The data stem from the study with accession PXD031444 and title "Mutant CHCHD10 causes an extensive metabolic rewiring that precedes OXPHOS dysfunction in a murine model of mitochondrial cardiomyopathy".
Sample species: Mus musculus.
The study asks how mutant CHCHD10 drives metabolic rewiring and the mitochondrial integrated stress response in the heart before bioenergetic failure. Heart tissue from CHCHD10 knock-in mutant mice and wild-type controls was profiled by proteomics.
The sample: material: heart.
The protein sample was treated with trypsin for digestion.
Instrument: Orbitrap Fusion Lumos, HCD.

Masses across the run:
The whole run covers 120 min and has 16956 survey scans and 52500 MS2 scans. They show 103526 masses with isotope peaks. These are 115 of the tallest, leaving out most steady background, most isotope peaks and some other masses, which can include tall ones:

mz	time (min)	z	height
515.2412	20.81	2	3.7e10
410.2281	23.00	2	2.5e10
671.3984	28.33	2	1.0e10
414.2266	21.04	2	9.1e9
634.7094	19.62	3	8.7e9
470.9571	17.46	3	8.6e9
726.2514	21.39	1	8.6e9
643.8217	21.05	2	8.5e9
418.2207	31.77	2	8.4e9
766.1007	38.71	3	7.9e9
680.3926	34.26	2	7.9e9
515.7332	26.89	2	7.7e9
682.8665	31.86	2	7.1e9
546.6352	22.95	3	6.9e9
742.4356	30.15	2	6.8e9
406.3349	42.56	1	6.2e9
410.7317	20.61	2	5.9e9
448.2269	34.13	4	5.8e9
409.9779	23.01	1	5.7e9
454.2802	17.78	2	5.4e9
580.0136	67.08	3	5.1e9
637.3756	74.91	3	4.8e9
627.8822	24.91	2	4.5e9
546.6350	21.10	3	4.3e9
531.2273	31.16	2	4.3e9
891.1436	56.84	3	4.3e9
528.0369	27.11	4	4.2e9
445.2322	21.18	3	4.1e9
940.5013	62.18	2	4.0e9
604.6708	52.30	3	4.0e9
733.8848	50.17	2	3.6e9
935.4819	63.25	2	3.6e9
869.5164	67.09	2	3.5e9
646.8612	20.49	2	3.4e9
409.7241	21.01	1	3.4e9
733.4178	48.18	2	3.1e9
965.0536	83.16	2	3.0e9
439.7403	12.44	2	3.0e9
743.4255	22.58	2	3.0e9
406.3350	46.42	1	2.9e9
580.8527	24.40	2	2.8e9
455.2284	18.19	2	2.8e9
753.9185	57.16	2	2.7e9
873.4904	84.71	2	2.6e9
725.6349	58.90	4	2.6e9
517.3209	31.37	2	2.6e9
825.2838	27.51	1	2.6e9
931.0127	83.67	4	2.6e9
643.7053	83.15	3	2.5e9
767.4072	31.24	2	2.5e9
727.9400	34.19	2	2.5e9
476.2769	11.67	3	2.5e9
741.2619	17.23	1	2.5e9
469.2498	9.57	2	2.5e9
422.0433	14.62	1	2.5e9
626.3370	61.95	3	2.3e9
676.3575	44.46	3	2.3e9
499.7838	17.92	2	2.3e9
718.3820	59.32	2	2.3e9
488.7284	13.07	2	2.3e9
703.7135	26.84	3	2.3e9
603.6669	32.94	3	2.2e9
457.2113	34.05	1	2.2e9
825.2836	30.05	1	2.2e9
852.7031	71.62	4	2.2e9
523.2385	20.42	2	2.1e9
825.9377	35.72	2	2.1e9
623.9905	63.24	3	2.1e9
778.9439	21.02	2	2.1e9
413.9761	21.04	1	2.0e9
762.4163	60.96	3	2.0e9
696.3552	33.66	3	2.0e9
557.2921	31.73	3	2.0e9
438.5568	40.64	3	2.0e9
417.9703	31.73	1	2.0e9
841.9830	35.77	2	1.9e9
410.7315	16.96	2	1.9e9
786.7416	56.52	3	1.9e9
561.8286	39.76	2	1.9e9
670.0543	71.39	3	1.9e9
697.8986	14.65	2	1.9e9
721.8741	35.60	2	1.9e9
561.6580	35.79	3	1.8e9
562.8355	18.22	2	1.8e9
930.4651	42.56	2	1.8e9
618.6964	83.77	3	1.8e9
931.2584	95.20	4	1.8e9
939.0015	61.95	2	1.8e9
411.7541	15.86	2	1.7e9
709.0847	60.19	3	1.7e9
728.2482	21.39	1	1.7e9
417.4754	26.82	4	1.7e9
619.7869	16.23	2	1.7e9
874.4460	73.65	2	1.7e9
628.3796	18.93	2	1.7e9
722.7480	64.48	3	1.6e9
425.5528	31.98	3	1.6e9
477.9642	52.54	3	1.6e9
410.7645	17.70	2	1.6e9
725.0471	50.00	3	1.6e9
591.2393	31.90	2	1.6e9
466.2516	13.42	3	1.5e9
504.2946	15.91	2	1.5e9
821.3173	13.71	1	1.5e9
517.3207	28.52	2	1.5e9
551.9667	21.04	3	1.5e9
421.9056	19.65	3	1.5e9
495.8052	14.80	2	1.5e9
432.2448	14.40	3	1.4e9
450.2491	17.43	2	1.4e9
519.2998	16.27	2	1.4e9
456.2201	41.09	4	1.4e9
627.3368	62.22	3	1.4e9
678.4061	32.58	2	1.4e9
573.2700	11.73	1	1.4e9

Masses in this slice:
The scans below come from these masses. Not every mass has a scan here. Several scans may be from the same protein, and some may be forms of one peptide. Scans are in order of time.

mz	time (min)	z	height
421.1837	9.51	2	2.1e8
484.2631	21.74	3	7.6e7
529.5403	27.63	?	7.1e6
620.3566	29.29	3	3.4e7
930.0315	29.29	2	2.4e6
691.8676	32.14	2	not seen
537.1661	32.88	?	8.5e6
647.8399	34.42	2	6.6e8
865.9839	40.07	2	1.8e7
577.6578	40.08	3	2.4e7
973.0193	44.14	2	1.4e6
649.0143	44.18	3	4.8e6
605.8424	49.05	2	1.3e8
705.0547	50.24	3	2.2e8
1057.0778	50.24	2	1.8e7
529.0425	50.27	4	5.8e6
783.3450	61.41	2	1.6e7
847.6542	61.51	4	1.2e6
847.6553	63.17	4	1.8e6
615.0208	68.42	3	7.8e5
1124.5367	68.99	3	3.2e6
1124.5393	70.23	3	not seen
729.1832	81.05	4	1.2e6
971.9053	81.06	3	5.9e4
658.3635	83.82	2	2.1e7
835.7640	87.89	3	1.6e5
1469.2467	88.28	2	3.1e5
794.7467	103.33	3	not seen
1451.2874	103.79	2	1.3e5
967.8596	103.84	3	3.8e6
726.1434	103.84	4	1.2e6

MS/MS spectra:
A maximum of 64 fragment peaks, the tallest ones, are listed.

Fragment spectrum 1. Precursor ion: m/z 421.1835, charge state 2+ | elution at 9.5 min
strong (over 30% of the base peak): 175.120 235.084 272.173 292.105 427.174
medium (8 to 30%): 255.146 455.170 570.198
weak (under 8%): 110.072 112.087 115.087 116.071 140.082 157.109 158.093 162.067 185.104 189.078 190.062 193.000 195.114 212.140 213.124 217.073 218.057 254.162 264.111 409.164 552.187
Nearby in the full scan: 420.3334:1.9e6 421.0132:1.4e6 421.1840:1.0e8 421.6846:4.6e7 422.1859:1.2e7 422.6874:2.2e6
Matched peaks: none
Best match: no confident match

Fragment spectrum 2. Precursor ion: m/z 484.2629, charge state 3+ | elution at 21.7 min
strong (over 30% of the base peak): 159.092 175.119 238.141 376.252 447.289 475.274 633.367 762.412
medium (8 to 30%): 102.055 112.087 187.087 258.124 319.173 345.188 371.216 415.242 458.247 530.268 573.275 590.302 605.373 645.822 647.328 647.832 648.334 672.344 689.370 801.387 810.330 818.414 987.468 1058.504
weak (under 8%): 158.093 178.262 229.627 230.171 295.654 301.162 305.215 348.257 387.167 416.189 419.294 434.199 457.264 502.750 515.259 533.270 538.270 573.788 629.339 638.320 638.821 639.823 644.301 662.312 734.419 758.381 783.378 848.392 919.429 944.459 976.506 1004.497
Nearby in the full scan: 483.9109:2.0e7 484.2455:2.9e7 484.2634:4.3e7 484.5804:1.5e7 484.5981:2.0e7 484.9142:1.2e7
Matched peaks: y1 = 175.119; y4 = 475.274; y4++ = 238.141; y5 = 590.302; y5++ = 295.654; y6 = 689.370; y6++ = 345.188; y7 = 818.414; y8 = 1004.497; y8++ = 502.750; y9++ = 538.270; b1 = 376.252; b2 = 447.289; b3 = 633.367; b4 = 762.412; b6 = 976.506; y1-NH3 = 158.093; y3-NH3 = 371.216; y4-H2O = 457.264; y4-NH3 = 458.247; y4-NH3++ = 229.627; y5-NH3 = 573.275; y6-NH3 = 672.344; y7-NH3 = 801.387; y8-NH3 = 987.468; y9-NH3 = 1058.504; a1 = 348.257; a2 = 419.294; a3 = 605.373; a4 = 734.419; internal AW = 258.124; internal SGR = 301.162; internal AWE = 387.167; internal DSGR = 416.189; immonium E = 102.055; immonium R-NH3 = 112.087; immonium W = 159.092; whole tag = 305.215
Best match: [TMTpro]-AAWEVDSGRR (0.99)

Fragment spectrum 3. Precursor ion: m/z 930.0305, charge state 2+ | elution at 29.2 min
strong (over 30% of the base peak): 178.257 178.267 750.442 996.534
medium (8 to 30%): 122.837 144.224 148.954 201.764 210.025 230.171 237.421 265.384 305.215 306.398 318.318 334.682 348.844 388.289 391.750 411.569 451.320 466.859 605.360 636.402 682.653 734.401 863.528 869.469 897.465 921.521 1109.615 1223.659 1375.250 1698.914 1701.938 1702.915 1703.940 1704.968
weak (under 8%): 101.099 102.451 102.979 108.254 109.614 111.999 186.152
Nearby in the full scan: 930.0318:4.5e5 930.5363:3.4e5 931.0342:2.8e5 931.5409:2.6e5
Matched peaks: y1 = 451.320; y3 = 636.402; y4 = 750.442; y5 = 863.528; b3 = 605.360; b4 = 734.401; b5 = 897.465; b6 = 996.534; b7 = 1109.615; b8 = 1223.659; a5 = 869.469; prec-NH3++ = 921.521; whole tag = 305.215
Best match: K[TMTpro]GDEYVINGQK[TMTpro] (0.90)

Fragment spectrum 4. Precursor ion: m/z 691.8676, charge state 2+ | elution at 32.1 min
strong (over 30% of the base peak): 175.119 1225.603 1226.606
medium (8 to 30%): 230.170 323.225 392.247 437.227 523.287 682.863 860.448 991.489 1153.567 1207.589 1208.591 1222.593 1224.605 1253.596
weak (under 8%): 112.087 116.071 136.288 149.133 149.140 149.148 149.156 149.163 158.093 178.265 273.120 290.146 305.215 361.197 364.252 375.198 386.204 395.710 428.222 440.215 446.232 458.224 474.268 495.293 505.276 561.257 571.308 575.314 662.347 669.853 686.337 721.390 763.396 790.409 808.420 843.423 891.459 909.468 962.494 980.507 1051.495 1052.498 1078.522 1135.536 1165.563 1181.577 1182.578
Matched peaks: y1 = 175.119; y2 = 290.146; y4 = 474.268; y5 = 575.314; y6 = 662.347; y7 = 763.396; y8 = 860.448; y9 = 991.489; b1 = 392.247; b2 = 523.287; b4 = 721.390; b5 = 808.420; b6 = 909.468; b7 = 980.507; y1-NH3 = 158.093; y2-NH3 = 273.120; y3-NH3 = 386.204; y8-NH3 = 843.423; b2-H2O = 505.276; b5-H2O = 790.409; b6-H2O = 891.459; b7-H2O = 962.494; a1 = 364.252; a2 = 495.293; prec-H2O++ = 682.863; internal PTSTA = 458.224; internal PTSTAL = 571.308; immonium R-NH3 = 112.087; whole tag = 305.215
Best match: [TMTpro]-SMPTSTALDR (0.99)

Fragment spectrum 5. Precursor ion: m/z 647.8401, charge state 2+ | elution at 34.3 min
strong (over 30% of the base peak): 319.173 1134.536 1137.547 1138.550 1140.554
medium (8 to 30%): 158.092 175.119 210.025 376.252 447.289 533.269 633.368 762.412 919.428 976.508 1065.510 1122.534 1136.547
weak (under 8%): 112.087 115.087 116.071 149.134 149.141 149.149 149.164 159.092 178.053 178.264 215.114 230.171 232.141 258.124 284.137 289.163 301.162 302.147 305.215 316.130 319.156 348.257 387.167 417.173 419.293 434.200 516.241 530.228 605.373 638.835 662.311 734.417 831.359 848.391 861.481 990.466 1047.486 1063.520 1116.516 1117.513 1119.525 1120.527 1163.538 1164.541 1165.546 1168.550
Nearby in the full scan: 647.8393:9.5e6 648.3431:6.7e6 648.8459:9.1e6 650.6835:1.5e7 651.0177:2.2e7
Relative to scan 2, the neutral mass is about 156.10 Da lighter. The peaks in common include that scan's b1, b2, b3, b4, b6 and y1. Moved by the same mass: scan 2's y4 to 319.173 (y3 here), y5 to 434.200 (y4 here), y6 to 533.269 (y5 here), y7 to 662.311 (y6 here), y8 to 848.391 (y7 here).
Matched peaks: y1 = 175.119; y2 = 232.141; y3 = 319.173; y4 = 434.200; y5 = 533.269; y6 = 662.311; y7 = 848.391; y8 = 919.428; b1 = 376.252; b2 = 447.289; b3 = 633.368; b4 = 762.412; b5 = 861.481; b6 = 976.508; y1-NH3 = 158.092; y2-NH3 = 215.114; y3-H2O = 301.162; y3-NH3 = 302.147; y4-NH3 = 417.173; y5-NH3 = 516.241; y7-NH3 = 831.359; a1 = 348.257; a2 = 419.293; a3 = 605.373; a4 = 734.417; prec-H2O++ = 638.835; internal AW = 258.124; internal WE = 316.130; internal AWE = 387.167; internal WEVD = 530.228; immonium R-NH3 = 112.087; immonium W = 159.092; whole tag = 305.215
Best match: [TMTpro]-AAWEVDSGR (0.99)

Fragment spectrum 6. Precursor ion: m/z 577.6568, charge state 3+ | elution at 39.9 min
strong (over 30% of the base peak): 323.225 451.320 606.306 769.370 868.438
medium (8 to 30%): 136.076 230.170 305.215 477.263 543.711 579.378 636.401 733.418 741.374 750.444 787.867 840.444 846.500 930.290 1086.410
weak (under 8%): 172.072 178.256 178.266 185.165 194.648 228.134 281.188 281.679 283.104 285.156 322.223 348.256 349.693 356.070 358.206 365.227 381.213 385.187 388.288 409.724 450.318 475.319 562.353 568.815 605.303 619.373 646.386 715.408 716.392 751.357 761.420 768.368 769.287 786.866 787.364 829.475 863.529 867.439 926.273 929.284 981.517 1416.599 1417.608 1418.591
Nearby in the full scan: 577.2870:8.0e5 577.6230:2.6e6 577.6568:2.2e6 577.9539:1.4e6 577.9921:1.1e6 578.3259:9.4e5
Compared with scan 3, the neutral mass is about 128.10 Da lighter. Recurring here: that scan's y1, y3, y4 and y5. Moved by the same mass: scan 3's b3 to 477.263 (b2 here), b4 to 606.306 (b3 here), b5 to 769.370 (b4 here), b6 to 868.438 (b5 here), b7 to 981.517 (b6 here).
Matched peaks: y1 = 451.320; y2 = 579.378; y3 = 636.401; y4 = 750.444; y5 = 863.529; b2 = 477.263; b3 = 606.306; b4 = 769.370; b5 = 868.438; b6 = 981.517; y2-NH3 = 562.353; y2-NH3++ = 281.679; y3-NH3 = 619.373; y4-NH3 = 733.418; y5-NH3 = 846.500; b4-H2O = 751.357; a4 = 741.374; a5 = 840.444; internal NG = 172.072; internal IN = 228.134; internal ING = 285.156; immonium Y = 136.076; whole tag = 305.215
Best match: [TMTpro]-GDEYVINGQK[TMTpro] (0.99)

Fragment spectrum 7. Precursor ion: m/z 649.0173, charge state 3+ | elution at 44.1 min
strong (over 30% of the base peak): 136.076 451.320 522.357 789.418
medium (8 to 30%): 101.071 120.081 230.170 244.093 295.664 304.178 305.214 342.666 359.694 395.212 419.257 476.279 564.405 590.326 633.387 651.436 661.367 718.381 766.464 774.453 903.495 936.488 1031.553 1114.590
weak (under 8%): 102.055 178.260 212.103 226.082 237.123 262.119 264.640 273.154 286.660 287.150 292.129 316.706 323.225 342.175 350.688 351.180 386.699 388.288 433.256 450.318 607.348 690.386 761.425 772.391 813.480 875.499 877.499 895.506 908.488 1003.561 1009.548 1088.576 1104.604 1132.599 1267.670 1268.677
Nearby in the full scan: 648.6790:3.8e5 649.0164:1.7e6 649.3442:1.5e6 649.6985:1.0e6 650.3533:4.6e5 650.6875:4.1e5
Matched peaks: y1 = 451.320; y2 = 564.405; y3 = 651.436; y4 = 766.464; y5 = 895.506; y6 = 1009.548; b1 = 419.257; b2 = 476.279; b3 = 590.326; b4 = 718.381; b5 = 789.418; b6 = 936.488; y5-H2O = 877.499; b5-NH3 = 772.391; a4 = 690.386; a5 = 761.425; a6 = 908.488; internal NE-H2O = 226.082; internal NE = 244.093; internal FN = 262.119; immonium Q = 101.071; immonium E = 102.055; immonium F = 120.081; whole tag = 305.214
Best match: [TMTpro]-NGNQAFNEDSLK[TMTpro] (0.99)

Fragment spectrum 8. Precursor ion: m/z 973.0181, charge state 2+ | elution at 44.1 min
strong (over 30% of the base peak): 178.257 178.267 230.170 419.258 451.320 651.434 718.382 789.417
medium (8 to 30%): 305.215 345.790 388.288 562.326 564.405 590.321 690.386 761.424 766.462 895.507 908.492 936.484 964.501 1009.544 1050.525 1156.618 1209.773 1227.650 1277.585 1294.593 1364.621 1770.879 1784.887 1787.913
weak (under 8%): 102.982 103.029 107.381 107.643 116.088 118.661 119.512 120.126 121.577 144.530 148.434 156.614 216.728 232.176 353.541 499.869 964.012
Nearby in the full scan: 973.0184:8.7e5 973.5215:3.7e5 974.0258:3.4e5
Same neutral mass as scan 7, in a different charge state and at about the same time. Recurring here: scan 7's b5, b6, y1, y2, y3, y4, y5 and y6.
Matched peaks: y1 = 451.320; y2 = 564.405; y3 = 651.434; y4 = 766.462; y5 = 895.507; y6 = 1009.544; y7 = 1156.618; y8 = 1227.650; b1 = 419.258; b3 = 590.321; b4 = 718.382; b5 = 789.417; b6 = 936.484; b7 = 1050.525; b9 = 1294.593; b9-NH3 = 1277.585; b10-NH3 = 1364.621; a3 = 562.326; a4 = 690.386; a5 = 761.424; a6 = 908.492; prec-H2O++ = 964.012; prec-NH3++ = 964.501; whole tag = 305.215
Best match: [TMTpro]-NGNQAFNEDSLK[TMTpro] (0.99)

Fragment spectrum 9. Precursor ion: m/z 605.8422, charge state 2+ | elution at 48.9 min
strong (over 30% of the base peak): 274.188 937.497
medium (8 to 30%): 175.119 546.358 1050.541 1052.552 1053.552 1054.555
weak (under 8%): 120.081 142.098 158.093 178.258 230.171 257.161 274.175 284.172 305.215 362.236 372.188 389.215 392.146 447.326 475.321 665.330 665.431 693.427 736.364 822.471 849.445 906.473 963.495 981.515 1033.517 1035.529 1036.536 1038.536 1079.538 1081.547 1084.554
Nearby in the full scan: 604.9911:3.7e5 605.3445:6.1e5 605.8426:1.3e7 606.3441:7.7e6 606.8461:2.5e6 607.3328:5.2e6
Matched peaks: y1 = 175.119; y2 = 274.188; y3 = 389.215; y5 = 665.330; y6 = 736.364; y7 = 849.445; b1 = 362.236; b2 = 475.321; b3 = 546.358; b4 = 693.427; b5 = 822.471; b6 = 937.497; y1-NH3 = 158.093; y2-NH3 = 257.161; y3-NH3 = 372.188; a2 = 447.326; a4 = 665.431; internal FED = 392.146; immonium F = 120.081; whole tag = 305.215
Best match: [TMTpro]-GIAFEDVR (0.99)

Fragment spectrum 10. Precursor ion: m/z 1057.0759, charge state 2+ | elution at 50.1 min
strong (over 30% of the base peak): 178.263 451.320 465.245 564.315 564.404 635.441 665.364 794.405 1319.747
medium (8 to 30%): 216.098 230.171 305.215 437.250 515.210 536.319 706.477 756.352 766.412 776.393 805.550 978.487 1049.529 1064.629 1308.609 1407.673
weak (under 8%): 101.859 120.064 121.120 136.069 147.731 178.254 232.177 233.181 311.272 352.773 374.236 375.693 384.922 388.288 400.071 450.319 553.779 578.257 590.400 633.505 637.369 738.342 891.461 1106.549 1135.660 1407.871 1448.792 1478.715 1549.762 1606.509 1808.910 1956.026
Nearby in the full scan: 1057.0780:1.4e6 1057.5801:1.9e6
Matched peaks: y1 = 451.320; y2 = 564.404; y3 = 635.441; y4 = 706.477; y5 = 805.550; y8 = 1064.629; y9 = 1135.660; y11 = 1319.747; y12 = 1448.792; b1 = 465.245; b2 = 564.315; b3 = 665.364; b4 = 794.405; b5 = 891.461; b6 = 978.487; b7 = 1049.529; b8 = 1106.549; b10 = 1308.609; b11 = 1407.673; b12 = 1478.715; b13 = 1549.762; y13-H2O++ = 766.412; b4-H2O = 776.393; a1 = 437.250; a2 = 536.319; a3 = 637.369; internal SAG = 216.098; internal PSAGSD = 515.210; whole tag = 305.215
Best match: [TMTpro]-C[Carbamidomethyl]VTEPSAGSDVAAIK[TMTpro] (0.99)

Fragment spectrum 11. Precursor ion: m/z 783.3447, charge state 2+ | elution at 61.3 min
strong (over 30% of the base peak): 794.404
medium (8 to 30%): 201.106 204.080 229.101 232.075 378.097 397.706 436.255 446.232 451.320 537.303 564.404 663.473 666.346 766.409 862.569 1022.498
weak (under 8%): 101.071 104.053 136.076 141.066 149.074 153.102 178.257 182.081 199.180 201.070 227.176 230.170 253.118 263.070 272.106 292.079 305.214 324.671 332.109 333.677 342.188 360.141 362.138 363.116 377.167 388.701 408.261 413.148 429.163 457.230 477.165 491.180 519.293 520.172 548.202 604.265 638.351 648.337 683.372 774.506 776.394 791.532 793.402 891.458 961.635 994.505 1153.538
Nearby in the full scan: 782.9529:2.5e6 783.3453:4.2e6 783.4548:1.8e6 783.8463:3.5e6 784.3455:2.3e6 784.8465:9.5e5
Matched peaks: y1 = 182.081; y2 = 253.118; y3 = 413.148; b1 = 436.255; b2 = 537.303; b3 = 666.346; b4 = 794.404; b5 = 891.458; b6 = 1022.498; b7 = 1153.538; b2-H2O = 519.293; b3-H2O = 648.337; b4-H2O = 776.394; a1 = 408.261; a3 = 638.351; a4 = 766.409; a6 = 994.505; internal PM-CO = 201.106; internal C[Carbamidomethyl]A-CO = 204.080; internal PM = 229.101; internal C[Carbamidomethyl]A = 232.075; internal MC[Carbamidomethyl] = 292.079; internal PMM = 360.141; internal MC[Carbamidomethyl]A = 363.116; internal PMMC[Carbamidomethyl] = 520.172; immonium Q = 101.071; immonium M = 104.053; immonium Y = 136.076; whole tag = 305.214
Best match: [TMTpro]-MTEQPMMC[Carbamidomethyl]AY (0.99)

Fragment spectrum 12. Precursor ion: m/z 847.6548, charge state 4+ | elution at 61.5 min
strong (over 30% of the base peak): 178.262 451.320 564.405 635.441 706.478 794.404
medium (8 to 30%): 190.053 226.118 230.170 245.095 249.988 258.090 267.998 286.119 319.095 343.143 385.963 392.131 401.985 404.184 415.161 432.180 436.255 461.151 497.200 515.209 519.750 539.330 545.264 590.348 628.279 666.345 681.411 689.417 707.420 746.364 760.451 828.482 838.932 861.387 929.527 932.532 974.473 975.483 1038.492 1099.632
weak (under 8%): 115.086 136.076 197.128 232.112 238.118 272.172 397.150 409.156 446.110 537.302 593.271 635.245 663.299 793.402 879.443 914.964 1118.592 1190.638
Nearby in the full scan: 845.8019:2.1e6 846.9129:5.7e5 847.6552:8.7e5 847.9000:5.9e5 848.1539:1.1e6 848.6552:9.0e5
Relative to scan 10, this peptide measures about 1274.45 Da heavier. The peaks in common include that scan's y1, y2, y3 and y4.
Matched peaks: y1 = 451.320; y2 = 564.405; y3 = 635.441; y4 = 706.478; b1 = 436.255; b2 = 537.302; b3 = 666.345; b4 = 794.404; b6 = 1038.492; internal PM[Oxidation]M[Oxidation] = 392.131; internal PSAGSD = 515.209; immonium Y = 136.076
Best match: [TMTpro]-MTEQPM[Oxidation]M[Oxidation]C[Carbamidomethyl]AYC[Carbamidomethyl]VTEPSAGSDVAAIK[TMTpro] (0.90)

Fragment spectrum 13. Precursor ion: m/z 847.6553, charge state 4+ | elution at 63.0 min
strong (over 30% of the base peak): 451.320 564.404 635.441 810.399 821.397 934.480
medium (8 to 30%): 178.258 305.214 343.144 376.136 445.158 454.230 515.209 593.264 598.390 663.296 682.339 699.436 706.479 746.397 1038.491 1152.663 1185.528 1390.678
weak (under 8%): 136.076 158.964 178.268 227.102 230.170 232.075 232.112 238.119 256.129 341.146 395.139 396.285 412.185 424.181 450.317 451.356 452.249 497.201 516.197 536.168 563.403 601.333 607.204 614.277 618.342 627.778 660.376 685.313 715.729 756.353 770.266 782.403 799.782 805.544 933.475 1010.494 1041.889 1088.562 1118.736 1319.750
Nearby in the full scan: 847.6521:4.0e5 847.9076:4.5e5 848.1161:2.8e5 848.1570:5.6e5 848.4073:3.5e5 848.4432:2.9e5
The same precursor as scan 12. A modification may sit on another residue here, which would move the fragments between the two sites. The peaks in common include that scan's b6, y1, y2, y3 and y4.
Matched peaks: y1 = 451.320; y2 = 564.404; y3 = 635.441; y4 = 706.479; y5 = 805.544; y11 = 1319.750; y11++ = 660.376; b1 = 452.249; b3 = 682.339; b4 = 810.399; b6 = 1038.491; b7 = 1185.528; b3-CH4SO = 618.342; b4-CH4SO = 746.397; a4 = 782.403; a6 = 1010.494; internal EP = 227.102; internal C[Carbamidomethyl]A = 232.075; internal PSA-H2O = 238.119; internal PSA = 256.129; internal PMM[Oxidation] = 376.136; internal C[Carbamidomethyl]AY = 395.139; internal PSAGSD = 515.209; internal PMM[Oxidation]C[Carbamidomethyl] = 536.168; internal PMM[Oxidation]C[Carbamidomethyl]A = 607.204; internal PMM[Oxidation]C[Carbamidomethyl]AY = 770.266; immonium Y = 136.076; whole tag = 305.214
Best match: [TMTpro]-M[Oxidation]TEQPMM[Oxidation]C[Carbamidomethyl]AYC[Carbamidomethyl]VTEPSAGSDVAAIK[TMTpro] (0.85); something else (0.15)
Another precursor seems to contribute: [TMTpro]-SQDADLPGSSGAPENLTFK[TMTpro] (3+, m/z 848.12): y2 = 598.390; y3 = 699.436; b5 = 821.397; b6 = 934.480; y7 = 1152.663; b12 = 1390.678

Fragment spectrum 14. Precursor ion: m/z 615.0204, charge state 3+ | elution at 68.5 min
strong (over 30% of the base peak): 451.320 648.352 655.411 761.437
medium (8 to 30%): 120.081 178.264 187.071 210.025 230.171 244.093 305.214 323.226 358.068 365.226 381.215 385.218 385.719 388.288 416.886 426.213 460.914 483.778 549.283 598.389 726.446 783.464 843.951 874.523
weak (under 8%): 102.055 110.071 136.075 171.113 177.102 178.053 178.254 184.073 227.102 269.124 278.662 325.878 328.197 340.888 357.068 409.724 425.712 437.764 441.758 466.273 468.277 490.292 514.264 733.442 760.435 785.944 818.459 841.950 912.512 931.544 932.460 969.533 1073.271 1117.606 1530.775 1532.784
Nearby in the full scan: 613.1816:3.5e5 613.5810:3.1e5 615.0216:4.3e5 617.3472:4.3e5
Matched peaks: y1 = 451.320; y2 = 598.389; y3 = 655.411; y4 = 726.446; y5 = 783.464; y6 = 912.512; y7 = 969.533; b2 = 549.283; b3 = 648.352; b4 = 761.437; b5 = 874.523; b6 = 931.544; b8 = 1117.606; a4 = 733.442; internal IG = 171.113; internal GE = 187.071; internal GEG = 244.093; immonium E = 102.055; immonium F = 120.081; whole tag = 305.214
Best match: [TMTpro]-EN[Deamidated]VLIGEGAGFK[TMTpro] (0.98)

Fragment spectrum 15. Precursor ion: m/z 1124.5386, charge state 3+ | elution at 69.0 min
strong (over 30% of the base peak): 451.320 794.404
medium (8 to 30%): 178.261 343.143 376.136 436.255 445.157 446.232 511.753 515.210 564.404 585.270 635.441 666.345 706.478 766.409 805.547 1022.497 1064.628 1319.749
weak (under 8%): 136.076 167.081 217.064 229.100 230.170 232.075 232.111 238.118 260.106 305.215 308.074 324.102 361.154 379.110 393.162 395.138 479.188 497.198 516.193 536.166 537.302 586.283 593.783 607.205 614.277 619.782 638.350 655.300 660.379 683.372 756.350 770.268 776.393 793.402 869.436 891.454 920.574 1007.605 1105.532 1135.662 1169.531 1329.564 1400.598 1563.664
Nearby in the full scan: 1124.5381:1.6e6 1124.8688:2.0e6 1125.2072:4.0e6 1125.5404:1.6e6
Compared with scan 12, the neutral mass is about 16.00 Da lighter. The peaks in common include that scan's b1, b2, b3, b4, y1, y2, y3 and y4. Moved by the same mass: that scan's b6 to 1022.497.
Matched peaks: y1 = 451.320; y2 = 564.404; y3 = 635.441; y4 = 706.478; y5 = 805.547; y6 = 920.574; y7 = 1007.605; y8 = 1064.628; y9 = 1135.662; y11 = 1319.749; y11++ = 660.379; b1 = 436.255; b2 = 537.302; b3 = 666.345; b4 = 794.404; b5 = 891.454; b6 = 1022.497; b7 = 1169.531; b8 = 1329.564; b9 = 1400.598; b10 = 1563.664; b4-H2O = 776.393; b7-CH4SO = 1105.532; a3 = 638.350; a4 = 766.409; internal PM = 229.100; internal C[Carbamidomethyl]A = 232.075; internal C[Carbamidomethyl]V-CO = 232.111; internal C[Carbamidomethyl]V = 260.106; internal M[Oxidation]C[Carbamidomethyl] = 308.074; internal YC[Carbamidomethyl] = 324.102; internal C[Carbamidomethyl]VT-H2O = 343.143; internal C[Carbamidomethyl]VT = 361.154; internal PMM[Oxidation] = 376.136; internal M[Oxidation]C[Carbamidomethyl]A = 379.110; internal C[Carbamidomethyl]AY = 395.138; internal PSAGSD = 515.210; internal PMM[Oxidation]C[Carbamidomethyl] = 536.166; internal PMM[Oxidation]C[Carbamidomethyl]A = 607.205; internal PMM[Oxidation]C[Carbamidomethyl]AY = 770.268; immonium Y = 136.076; whole tag = 305.215
Best match: [TMTpro]-MTEQPMM[Oxidation]C[Carbamidomethyl]AYC[Carbamidomethyl]VTEPSAGSDVAAIK[TMTpro] (0.99)

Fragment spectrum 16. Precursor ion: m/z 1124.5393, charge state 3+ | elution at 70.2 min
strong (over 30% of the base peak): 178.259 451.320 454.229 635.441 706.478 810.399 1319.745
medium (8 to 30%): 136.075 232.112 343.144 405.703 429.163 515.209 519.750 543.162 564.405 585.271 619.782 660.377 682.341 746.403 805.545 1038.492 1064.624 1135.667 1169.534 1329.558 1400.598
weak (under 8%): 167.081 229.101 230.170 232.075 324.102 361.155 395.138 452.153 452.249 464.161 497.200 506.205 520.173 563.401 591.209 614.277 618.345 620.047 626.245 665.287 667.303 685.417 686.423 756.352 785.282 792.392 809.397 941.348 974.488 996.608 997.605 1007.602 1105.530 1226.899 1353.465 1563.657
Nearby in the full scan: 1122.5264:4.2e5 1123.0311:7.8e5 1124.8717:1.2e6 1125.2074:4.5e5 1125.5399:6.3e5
Same precursor as scan 15. A modification may sit on another residue here, which would move the fragments between the two sites. The peaks in common include scan 15's y3, y4, y5, y7, y8, y9, y11 and y11++.
Matched peaks: y1 = 451.320; y2 = 564.405; y3 = 635.441; y4 = 706.478; y5 = 805.545; y7 = 1007.602; y8 = 1064.624; y9 = 1135.667; y11 = 1319.745; y11++ = 660.377; b1 = 452.249; b3 = 682.341; b4 = 810.399; b6 = 1038.492; b7 = 1169.534; b8 = 1329.558; b9 = 1400.598; b10 = 1563.657; b3-CH4SO = 618.345; b4-CH4SO = 746.403; b4-H2O = 792.392; b6-CH4SO = 974.488; b7-CH4SO = 1105.530; internal PM = 229.101; internal C[Carbamidomethyl]A = 232.075; internal YC[Carbamidomethyl] = 324.102; internal C[Carbamidomethyl]VT-H2O = 343.144; internal C[Carbamidomethyl]VT = 361.155; internal C[Carbamidomethyl]AY = 395.138; internal PSAGSD = 515.209; internal PMMC[Carbamidomethyl] = 520.173; internal PMMC[Carbamidomethyl]A = 591.209; immonium Y = 136.075
Best match: [TMTpro]-M[Oxidation]TEQPMMC[Carbamidomethyl]AYC[Carbamidomethyl]VTEPSAGSDVAAIK[TMTpro] (0.99)

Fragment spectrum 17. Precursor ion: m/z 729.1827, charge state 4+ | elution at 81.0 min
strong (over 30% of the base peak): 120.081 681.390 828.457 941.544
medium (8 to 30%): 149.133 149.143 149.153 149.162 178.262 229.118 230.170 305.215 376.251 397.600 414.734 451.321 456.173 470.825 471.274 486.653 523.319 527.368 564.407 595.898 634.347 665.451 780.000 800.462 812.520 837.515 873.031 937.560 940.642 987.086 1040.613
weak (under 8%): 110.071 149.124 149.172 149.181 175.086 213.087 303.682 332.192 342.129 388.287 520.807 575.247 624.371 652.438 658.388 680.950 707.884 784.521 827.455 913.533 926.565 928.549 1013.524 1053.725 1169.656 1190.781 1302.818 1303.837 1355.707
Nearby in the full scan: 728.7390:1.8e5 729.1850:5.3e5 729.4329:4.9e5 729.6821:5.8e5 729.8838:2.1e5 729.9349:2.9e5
Matched peaks: y1 = 451.321; y3 = 940.642; y3++ = 470.825; y4 = 1053.725; y4++ = 527.368; y5 = 1190.781; y5++ = 595.898; y5+++ = 397.600; y6++ = 652.438; y7++ = 680.950; y8+++ = 486.653; y9++ = 780.000; y10++ = 837.515; y11++ = 873.031; y12++ = 937.560; y13++ = 987.086; y13+++ = 658.388; b1 = 376.251; b2 = 523.319; b3 = 624.371; b4 = 681.390; b5 = 828.457; b6 = 941.544; b7 = 1040.613; b8 = 1169.656; b10 = 1355.707; y12-H2O++ = 928.549; a5 = 800.462; internal VE = 229.118; immonium H = 110.071; immonium F = 120.081; whole tag = 305.215
Best match: [TMTpro]-AFTGFIVEADTPGIHIGK[TMTpro]K[TMTpro] (0.99)

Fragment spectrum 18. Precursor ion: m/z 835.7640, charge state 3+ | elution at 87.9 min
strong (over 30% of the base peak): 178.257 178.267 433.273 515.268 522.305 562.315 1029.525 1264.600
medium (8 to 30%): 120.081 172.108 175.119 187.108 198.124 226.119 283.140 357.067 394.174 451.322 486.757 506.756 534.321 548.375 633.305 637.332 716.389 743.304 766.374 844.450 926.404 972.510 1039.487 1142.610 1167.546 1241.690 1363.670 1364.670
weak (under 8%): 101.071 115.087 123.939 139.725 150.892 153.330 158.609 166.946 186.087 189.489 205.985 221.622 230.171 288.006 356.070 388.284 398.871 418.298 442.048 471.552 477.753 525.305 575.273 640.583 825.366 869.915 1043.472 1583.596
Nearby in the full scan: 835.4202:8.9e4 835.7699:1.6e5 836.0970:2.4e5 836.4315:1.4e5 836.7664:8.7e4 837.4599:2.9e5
Matched peaks: y1 = 175.119; y4 = 522.305; y5 = 637.332; y6 = 766.374; y7 = 926.404; y8 = 1039.487; y9 = 1167.546; y10 = 1264.600; y11 = 1363.670; b1 = 433.273; b2 = 562.315; b4 = 716.389; b5 = 844.450; b6 = 972.510; b7 = 1029.525; b8 = 1142.610; b9 = 1241.690; y9-H2O++ = 575.273; a2 = 534.321; internal GQ = 186.087; internal PQ-CO = 198.124; internal PQ = 226.119; internal PGQ = 283.140; internal PQLC[Carbamidomethyl]ED = 743.304; immonium Q = 101.071; immonium F = 120.081; y11 M+1 = 1364.670
Best match: [TMTpro]-QEPGQQGIVPQLC[Carbamidomethyl]EDLFSR (0.99)

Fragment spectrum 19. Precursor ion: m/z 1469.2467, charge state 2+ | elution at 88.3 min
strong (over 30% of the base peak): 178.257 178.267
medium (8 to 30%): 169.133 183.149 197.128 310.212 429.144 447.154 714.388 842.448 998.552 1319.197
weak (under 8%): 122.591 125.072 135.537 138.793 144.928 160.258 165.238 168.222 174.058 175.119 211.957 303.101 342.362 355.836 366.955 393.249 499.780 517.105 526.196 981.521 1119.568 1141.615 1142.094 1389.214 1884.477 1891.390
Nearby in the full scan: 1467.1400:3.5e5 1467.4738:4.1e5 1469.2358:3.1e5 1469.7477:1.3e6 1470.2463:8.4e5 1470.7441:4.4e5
Matched peaks: y1 = 175.119; y8 = 714.388; y10 = 998.552; b1 = 174.058; b2 = 303.101; b4 = 447.154; y10-NH3 = 981.521; b4-H2O = 429.144; b5-H2O = 526.196; internal IPV = 310.212
Best match: [Acetyl]-MEGSPIPVLTVPTAPYEDQRPTGGGGLR (0.60); something else (0.40)

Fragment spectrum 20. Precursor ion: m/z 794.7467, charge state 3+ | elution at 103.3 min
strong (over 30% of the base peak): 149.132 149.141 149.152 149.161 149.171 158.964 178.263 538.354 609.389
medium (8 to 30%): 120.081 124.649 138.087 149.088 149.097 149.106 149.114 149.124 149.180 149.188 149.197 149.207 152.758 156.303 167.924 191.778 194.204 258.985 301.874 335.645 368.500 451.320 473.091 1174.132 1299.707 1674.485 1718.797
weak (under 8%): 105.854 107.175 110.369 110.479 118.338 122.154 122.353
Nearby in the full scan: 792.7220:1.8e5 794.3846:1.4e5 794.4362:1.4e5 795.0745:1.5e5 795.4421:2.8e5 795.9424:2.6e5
Matched peaks: none
Best match: no reliable match

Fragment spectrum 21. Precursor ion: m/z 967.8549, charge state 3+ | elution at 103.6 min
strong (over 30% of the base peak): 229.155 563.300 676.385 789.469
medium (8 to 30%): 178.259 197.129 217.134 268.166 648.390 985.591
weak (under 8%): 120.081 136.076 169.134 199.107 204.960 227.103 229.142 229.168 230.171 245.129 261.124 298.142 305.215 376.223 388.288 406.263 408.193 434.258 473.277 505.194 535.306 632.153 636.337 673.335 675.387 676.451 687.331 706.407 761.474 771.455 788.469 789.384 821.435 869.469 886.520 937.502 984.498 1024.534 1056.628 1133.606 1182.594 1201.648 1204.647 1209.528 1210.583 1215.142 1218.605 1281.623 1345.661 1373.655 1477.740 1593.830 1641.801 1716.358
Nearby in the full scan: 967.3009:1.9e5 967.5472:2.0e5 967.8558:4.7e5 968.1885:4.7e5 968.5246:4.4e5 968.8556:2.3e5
Matched peaks: y2 = 229.155; y3 = 376.223; y4 = 473.277; y5 = 636.337; b1 = 434.258; b2 = 563.300; b3 = 676.385; b4 = 789.469; b5 = 886.520; b6 = 985.591; b7 = 1056.628; b15++ = 1133.606; b16++ = 1215.142; b4-H2O = 771.455; a1 = 406.263; a2 = 535.306; a3 = 648.390; a4 = 761.474; internal PV-CO = 169.134; internal PV = 197.129; internal PE-CO = 199.107; internal PF-CO = 217.134; internal PE = 227.103; internal PF = 245.129; internal YP = 261.124; internal PVA = 268.166; internal APE = 298.142; internal YPF = 408.193; internal PEYD = 505.194; internal K[TMTpro]SGE = 706.407; internal PEYDK[TMTpro] = 937.502; internal PEYDK[TMTpro]S = 1024.534; immonium F = 120.081; immonium Y = 136.076; whole tag = 305.215
Best match: [TMTpro]-EEIIPVAPEYDK[TMTpro]SGEYPFPL (0.99)

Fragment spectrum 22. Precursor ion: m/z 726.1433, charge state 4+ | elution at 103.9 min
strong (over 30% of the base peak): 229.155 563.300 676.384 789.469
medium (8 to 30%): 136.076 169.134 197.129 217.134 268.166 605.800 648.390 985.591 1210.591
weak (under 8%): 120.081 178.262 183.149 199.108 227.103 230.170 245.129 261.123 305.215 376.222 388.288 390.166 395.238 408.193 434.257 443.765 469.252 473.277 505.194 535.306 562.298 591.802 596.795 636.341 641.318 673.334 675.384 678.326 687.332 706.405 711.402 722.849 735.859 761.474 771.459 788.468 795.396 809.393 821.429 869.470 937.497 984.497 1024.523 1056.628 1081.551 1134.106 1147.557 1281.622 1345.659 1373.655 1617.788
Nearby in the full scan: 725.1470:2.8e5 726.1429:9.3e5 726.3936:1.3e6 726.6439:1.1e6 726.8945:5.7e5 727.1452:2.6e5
Same neutral mass as scan 21, at another charge and at about the same time. The peaks in common include that scan's b3, b4, b6, b7, y2, y3, y4 and y5.
Matched peaks: y2 = 229.155; y3 = 376.222; y4 = 473.277; y5 = 636.341; b1 = 434.257; b2 = 563.300; b3 = 676.384; b4 = 789.469; b6 = 985.591; b7 = 1056.628; b4-H2O = 771.459; a2 = 535.306; a3 = 648.390; a4 = 761.474; internal PV-CO = 169.134; internal PV = 197.129; internal PE-CO = 199.108; internal PF-CO = 217.134; internal PE = 227.103; internal PF = 245.129; internal YP = 261.123; internal PVA = 268.166; internal PEY = 390.166; internal YPF = 408.193; internal PEYD = 505.194; internal K[TMTpro]SGE = 706.405; internal YDK[TMTpro] = 711.402; internal PEYDK[TMTpro] = 937.497; internal PEYDK[TMTpro]S = 1024.523; immonium F = 120.081; immonium Y = 136.076; whole tag = 305.215
Best match: [TMTpro]-EEIIPVAPEYDK[TMTpro]SGEYPFPL (0.99)

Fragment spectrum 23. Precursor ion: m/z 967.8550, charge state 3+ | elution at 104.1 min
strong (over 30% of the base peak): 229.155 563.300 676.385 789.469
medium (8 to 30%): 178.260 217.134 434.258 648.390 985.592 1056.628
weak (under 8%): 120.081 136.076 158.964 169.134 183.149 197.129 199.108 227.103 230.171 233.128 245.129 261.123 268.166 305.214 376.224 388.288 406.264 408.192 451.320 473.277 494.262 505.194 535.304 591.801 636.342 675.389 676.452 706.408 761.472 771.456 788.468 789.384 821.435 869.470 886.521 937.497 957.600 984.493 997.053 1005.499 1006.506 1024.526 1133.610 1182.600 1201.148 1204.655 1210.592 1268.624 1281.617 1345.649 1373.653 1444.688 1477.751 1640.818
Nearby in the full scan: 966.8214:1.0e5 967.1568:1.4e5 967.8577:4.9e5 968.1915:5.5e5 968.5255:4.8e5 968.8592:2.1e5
The same precursor as scan 21. Shared peaks include that scan's b5, b6, b7, b15++, y2, y3, y4 and y5.
Matched peaks: y2 = 229.155; y3 = 376.224; y4 = 473.277; y5 = 636.342; b1 = 434.258; b2 = 563.300; b3 = 676.385; b4 = 789.469; b5 = 886.521; b6 = 985.592; b7 = 1056.628; b12++ = 997.053; b15++ = 1133.610; b4-H2O = 771.456; a1 = 406.264; a2 = 535.304; a3 = 648.390; a4 = 761.472; a6 = 957.600; internal PV-CO = 169.134; internal PV = 197.129; internal PE-CO = 199.108; internal PF-CO = 217.134; internal PE = 227.103; internal YP-CO = 233.128; internal PF = 245.129; internal YP = 261.123; internal PVA = 268.166; internal YPF = 408.192; internal PVAPE = 494.262; internal PEYD = 505.194; internal K[TMTpro]SGE = 706.408; internal PEYDK[TMTpro] = 937.497; internal PEYDK[TMTpro]S = 1024.526; immonium F = 120.081; immonium Y = 136.076; whole tag = 305.214
Best match: [TMTpro]-EEIIPVAPEYDK[TMTpro]SGEYPFPL (0.99)

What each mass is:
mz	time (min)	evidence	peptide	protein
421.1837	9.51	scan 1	unknown	-
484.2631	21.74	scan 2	[TMTpro]-AAWEVDSGRR	Acadm
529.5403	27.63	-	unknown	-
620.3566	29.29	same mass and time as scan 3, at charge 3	K[TMTpro]GDEYVINGQK[TMTpro]	Acadm
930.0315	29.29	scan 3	K[TMTpro]GDEYVINGQK[TMTpro]	Acadm
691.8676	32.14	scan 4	[TMTpro]-SMPTSTALDR	Pgm5
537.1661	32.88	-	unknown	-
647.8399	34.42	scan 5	[TMTpro]-AAWEVDSGR	Acadm
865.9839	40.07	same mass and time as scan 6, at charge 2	[TMTpro]-GDEYVINGQK[TMTpro]	Acadm
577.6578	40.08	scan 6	[TMTpro]-GDEYVINGQK[TMTpro]	Acadm
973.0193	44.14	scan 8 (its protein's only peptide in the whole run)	[TMTpro]-NGNQAFNEDSLK[TMTpro]	Lamtor2 (rests on one peptide)
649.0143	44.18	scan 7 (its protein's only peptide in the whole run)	[TMTpro]-NGNQAFNEDSLK[TMTpro]	Lamtor2 (rests on one peptide)
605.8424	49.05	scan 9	[TMTpro]-GIAFEDVR	Acadm
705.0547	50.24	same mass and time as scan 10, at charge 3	[TMTpro]-C[Carbamidomethyl]VTEPSAGSDVAAIK[TMTpro]	Acadm
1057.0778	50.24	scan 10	[TMTpro]-C[Carbamidomethyl]VTEPSAGSDVAAIK[TMTpro]	Acadm
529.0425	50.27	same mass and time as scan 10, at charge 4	[TMTpro]-C[Carbamidomethyl]VTEPSAGSDVAAIK[TMTpro]	Acadm
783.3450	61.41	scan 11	[TMTpro]-MTEQPMMC[Carbamidomethyl]AY	Acadm
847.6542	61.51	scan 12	[TMTpro]-MTEQPM[Oxidation]M[Oxidation]C[Carbamidomethyl]AYC[Carbamidomethyl]VTEPSAGSDVAAIK[TMTpro]	Acadm
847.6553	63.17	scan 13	[TMTpro]-M[Oxidation]TEQPMM[Oxidation]C[Carbamidomethyl]AYC[Carbamidomethyl]VTEPSAGSDVAAIK[TMTpro]	Acadm
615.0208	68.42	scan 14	[TMTpro]-EN[Deamidated]VLIGEGAGFK[TMTpro]	Acadm
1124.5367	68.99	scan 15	[TMTpro]-MTEQPMM[Oxidation]C[Carbamidomethyl]AYC[Carbamidomethyl]VTEPSAGSDVAAIK[TMTpro]	Acadm
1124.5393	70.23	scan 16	[TMTpro]-M[Oxidation]TEQPMMC[Carbamidomethyl]AYC[Carbamidomethyl]VTEPSAGSDVAAIK[TMTpro]	Acadm
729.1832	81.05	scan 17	[TMTpro]-AFTGFIVEADTPGIHIGK[TMTpro]K[TMTpro]	Acadm
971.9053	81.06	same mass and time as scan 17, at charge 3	[TMTpro]-AFTGFIVEADTPGIHIGK[TMTpro]K[TMTpro]	Acadm
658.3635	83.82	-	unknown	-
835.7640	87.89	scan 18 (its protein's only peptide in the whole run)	[TMTpro]-QEPGQQGIVPQLC[Carbamidomethyl]EDLFSR	Kif1c (rests on one peptide)
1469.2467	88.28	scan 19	[Acetyl]-MEGSPIPVLTVPTAPYEDQRPTGGGGLR (uncertain)	Pgm5, if the peptide is right
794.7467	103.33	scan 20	unknown	-
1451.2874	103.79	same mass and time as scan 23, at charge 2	[TMTpro]-EEIIPVAPEYDK[TMTpro]SGEYPFPL	Acadm
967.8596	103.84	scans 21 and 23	[TMTpro]-EEIIPVAPEYDK[TMTpro]SGEYPFPL	Acadm
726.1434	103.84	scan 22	[TMTpro]-EEIIPVAPEYDK[TMTpro]SGEYPFPL	Acadm

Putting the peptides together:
- Scans 2, 3, 5, 6, 9, 10, 11, 12, 13, 14, 15, 16, 17, 21, 22 and 23: 11 peptides of Medium-chain specific acyl-CoA dehydrogenase, mitochondrial (Acadm, P45952). These scans cover residues 58-77, 149-173, 179-189, 218-236, 249-256, 260-271 and 340-349 of its 421 residues.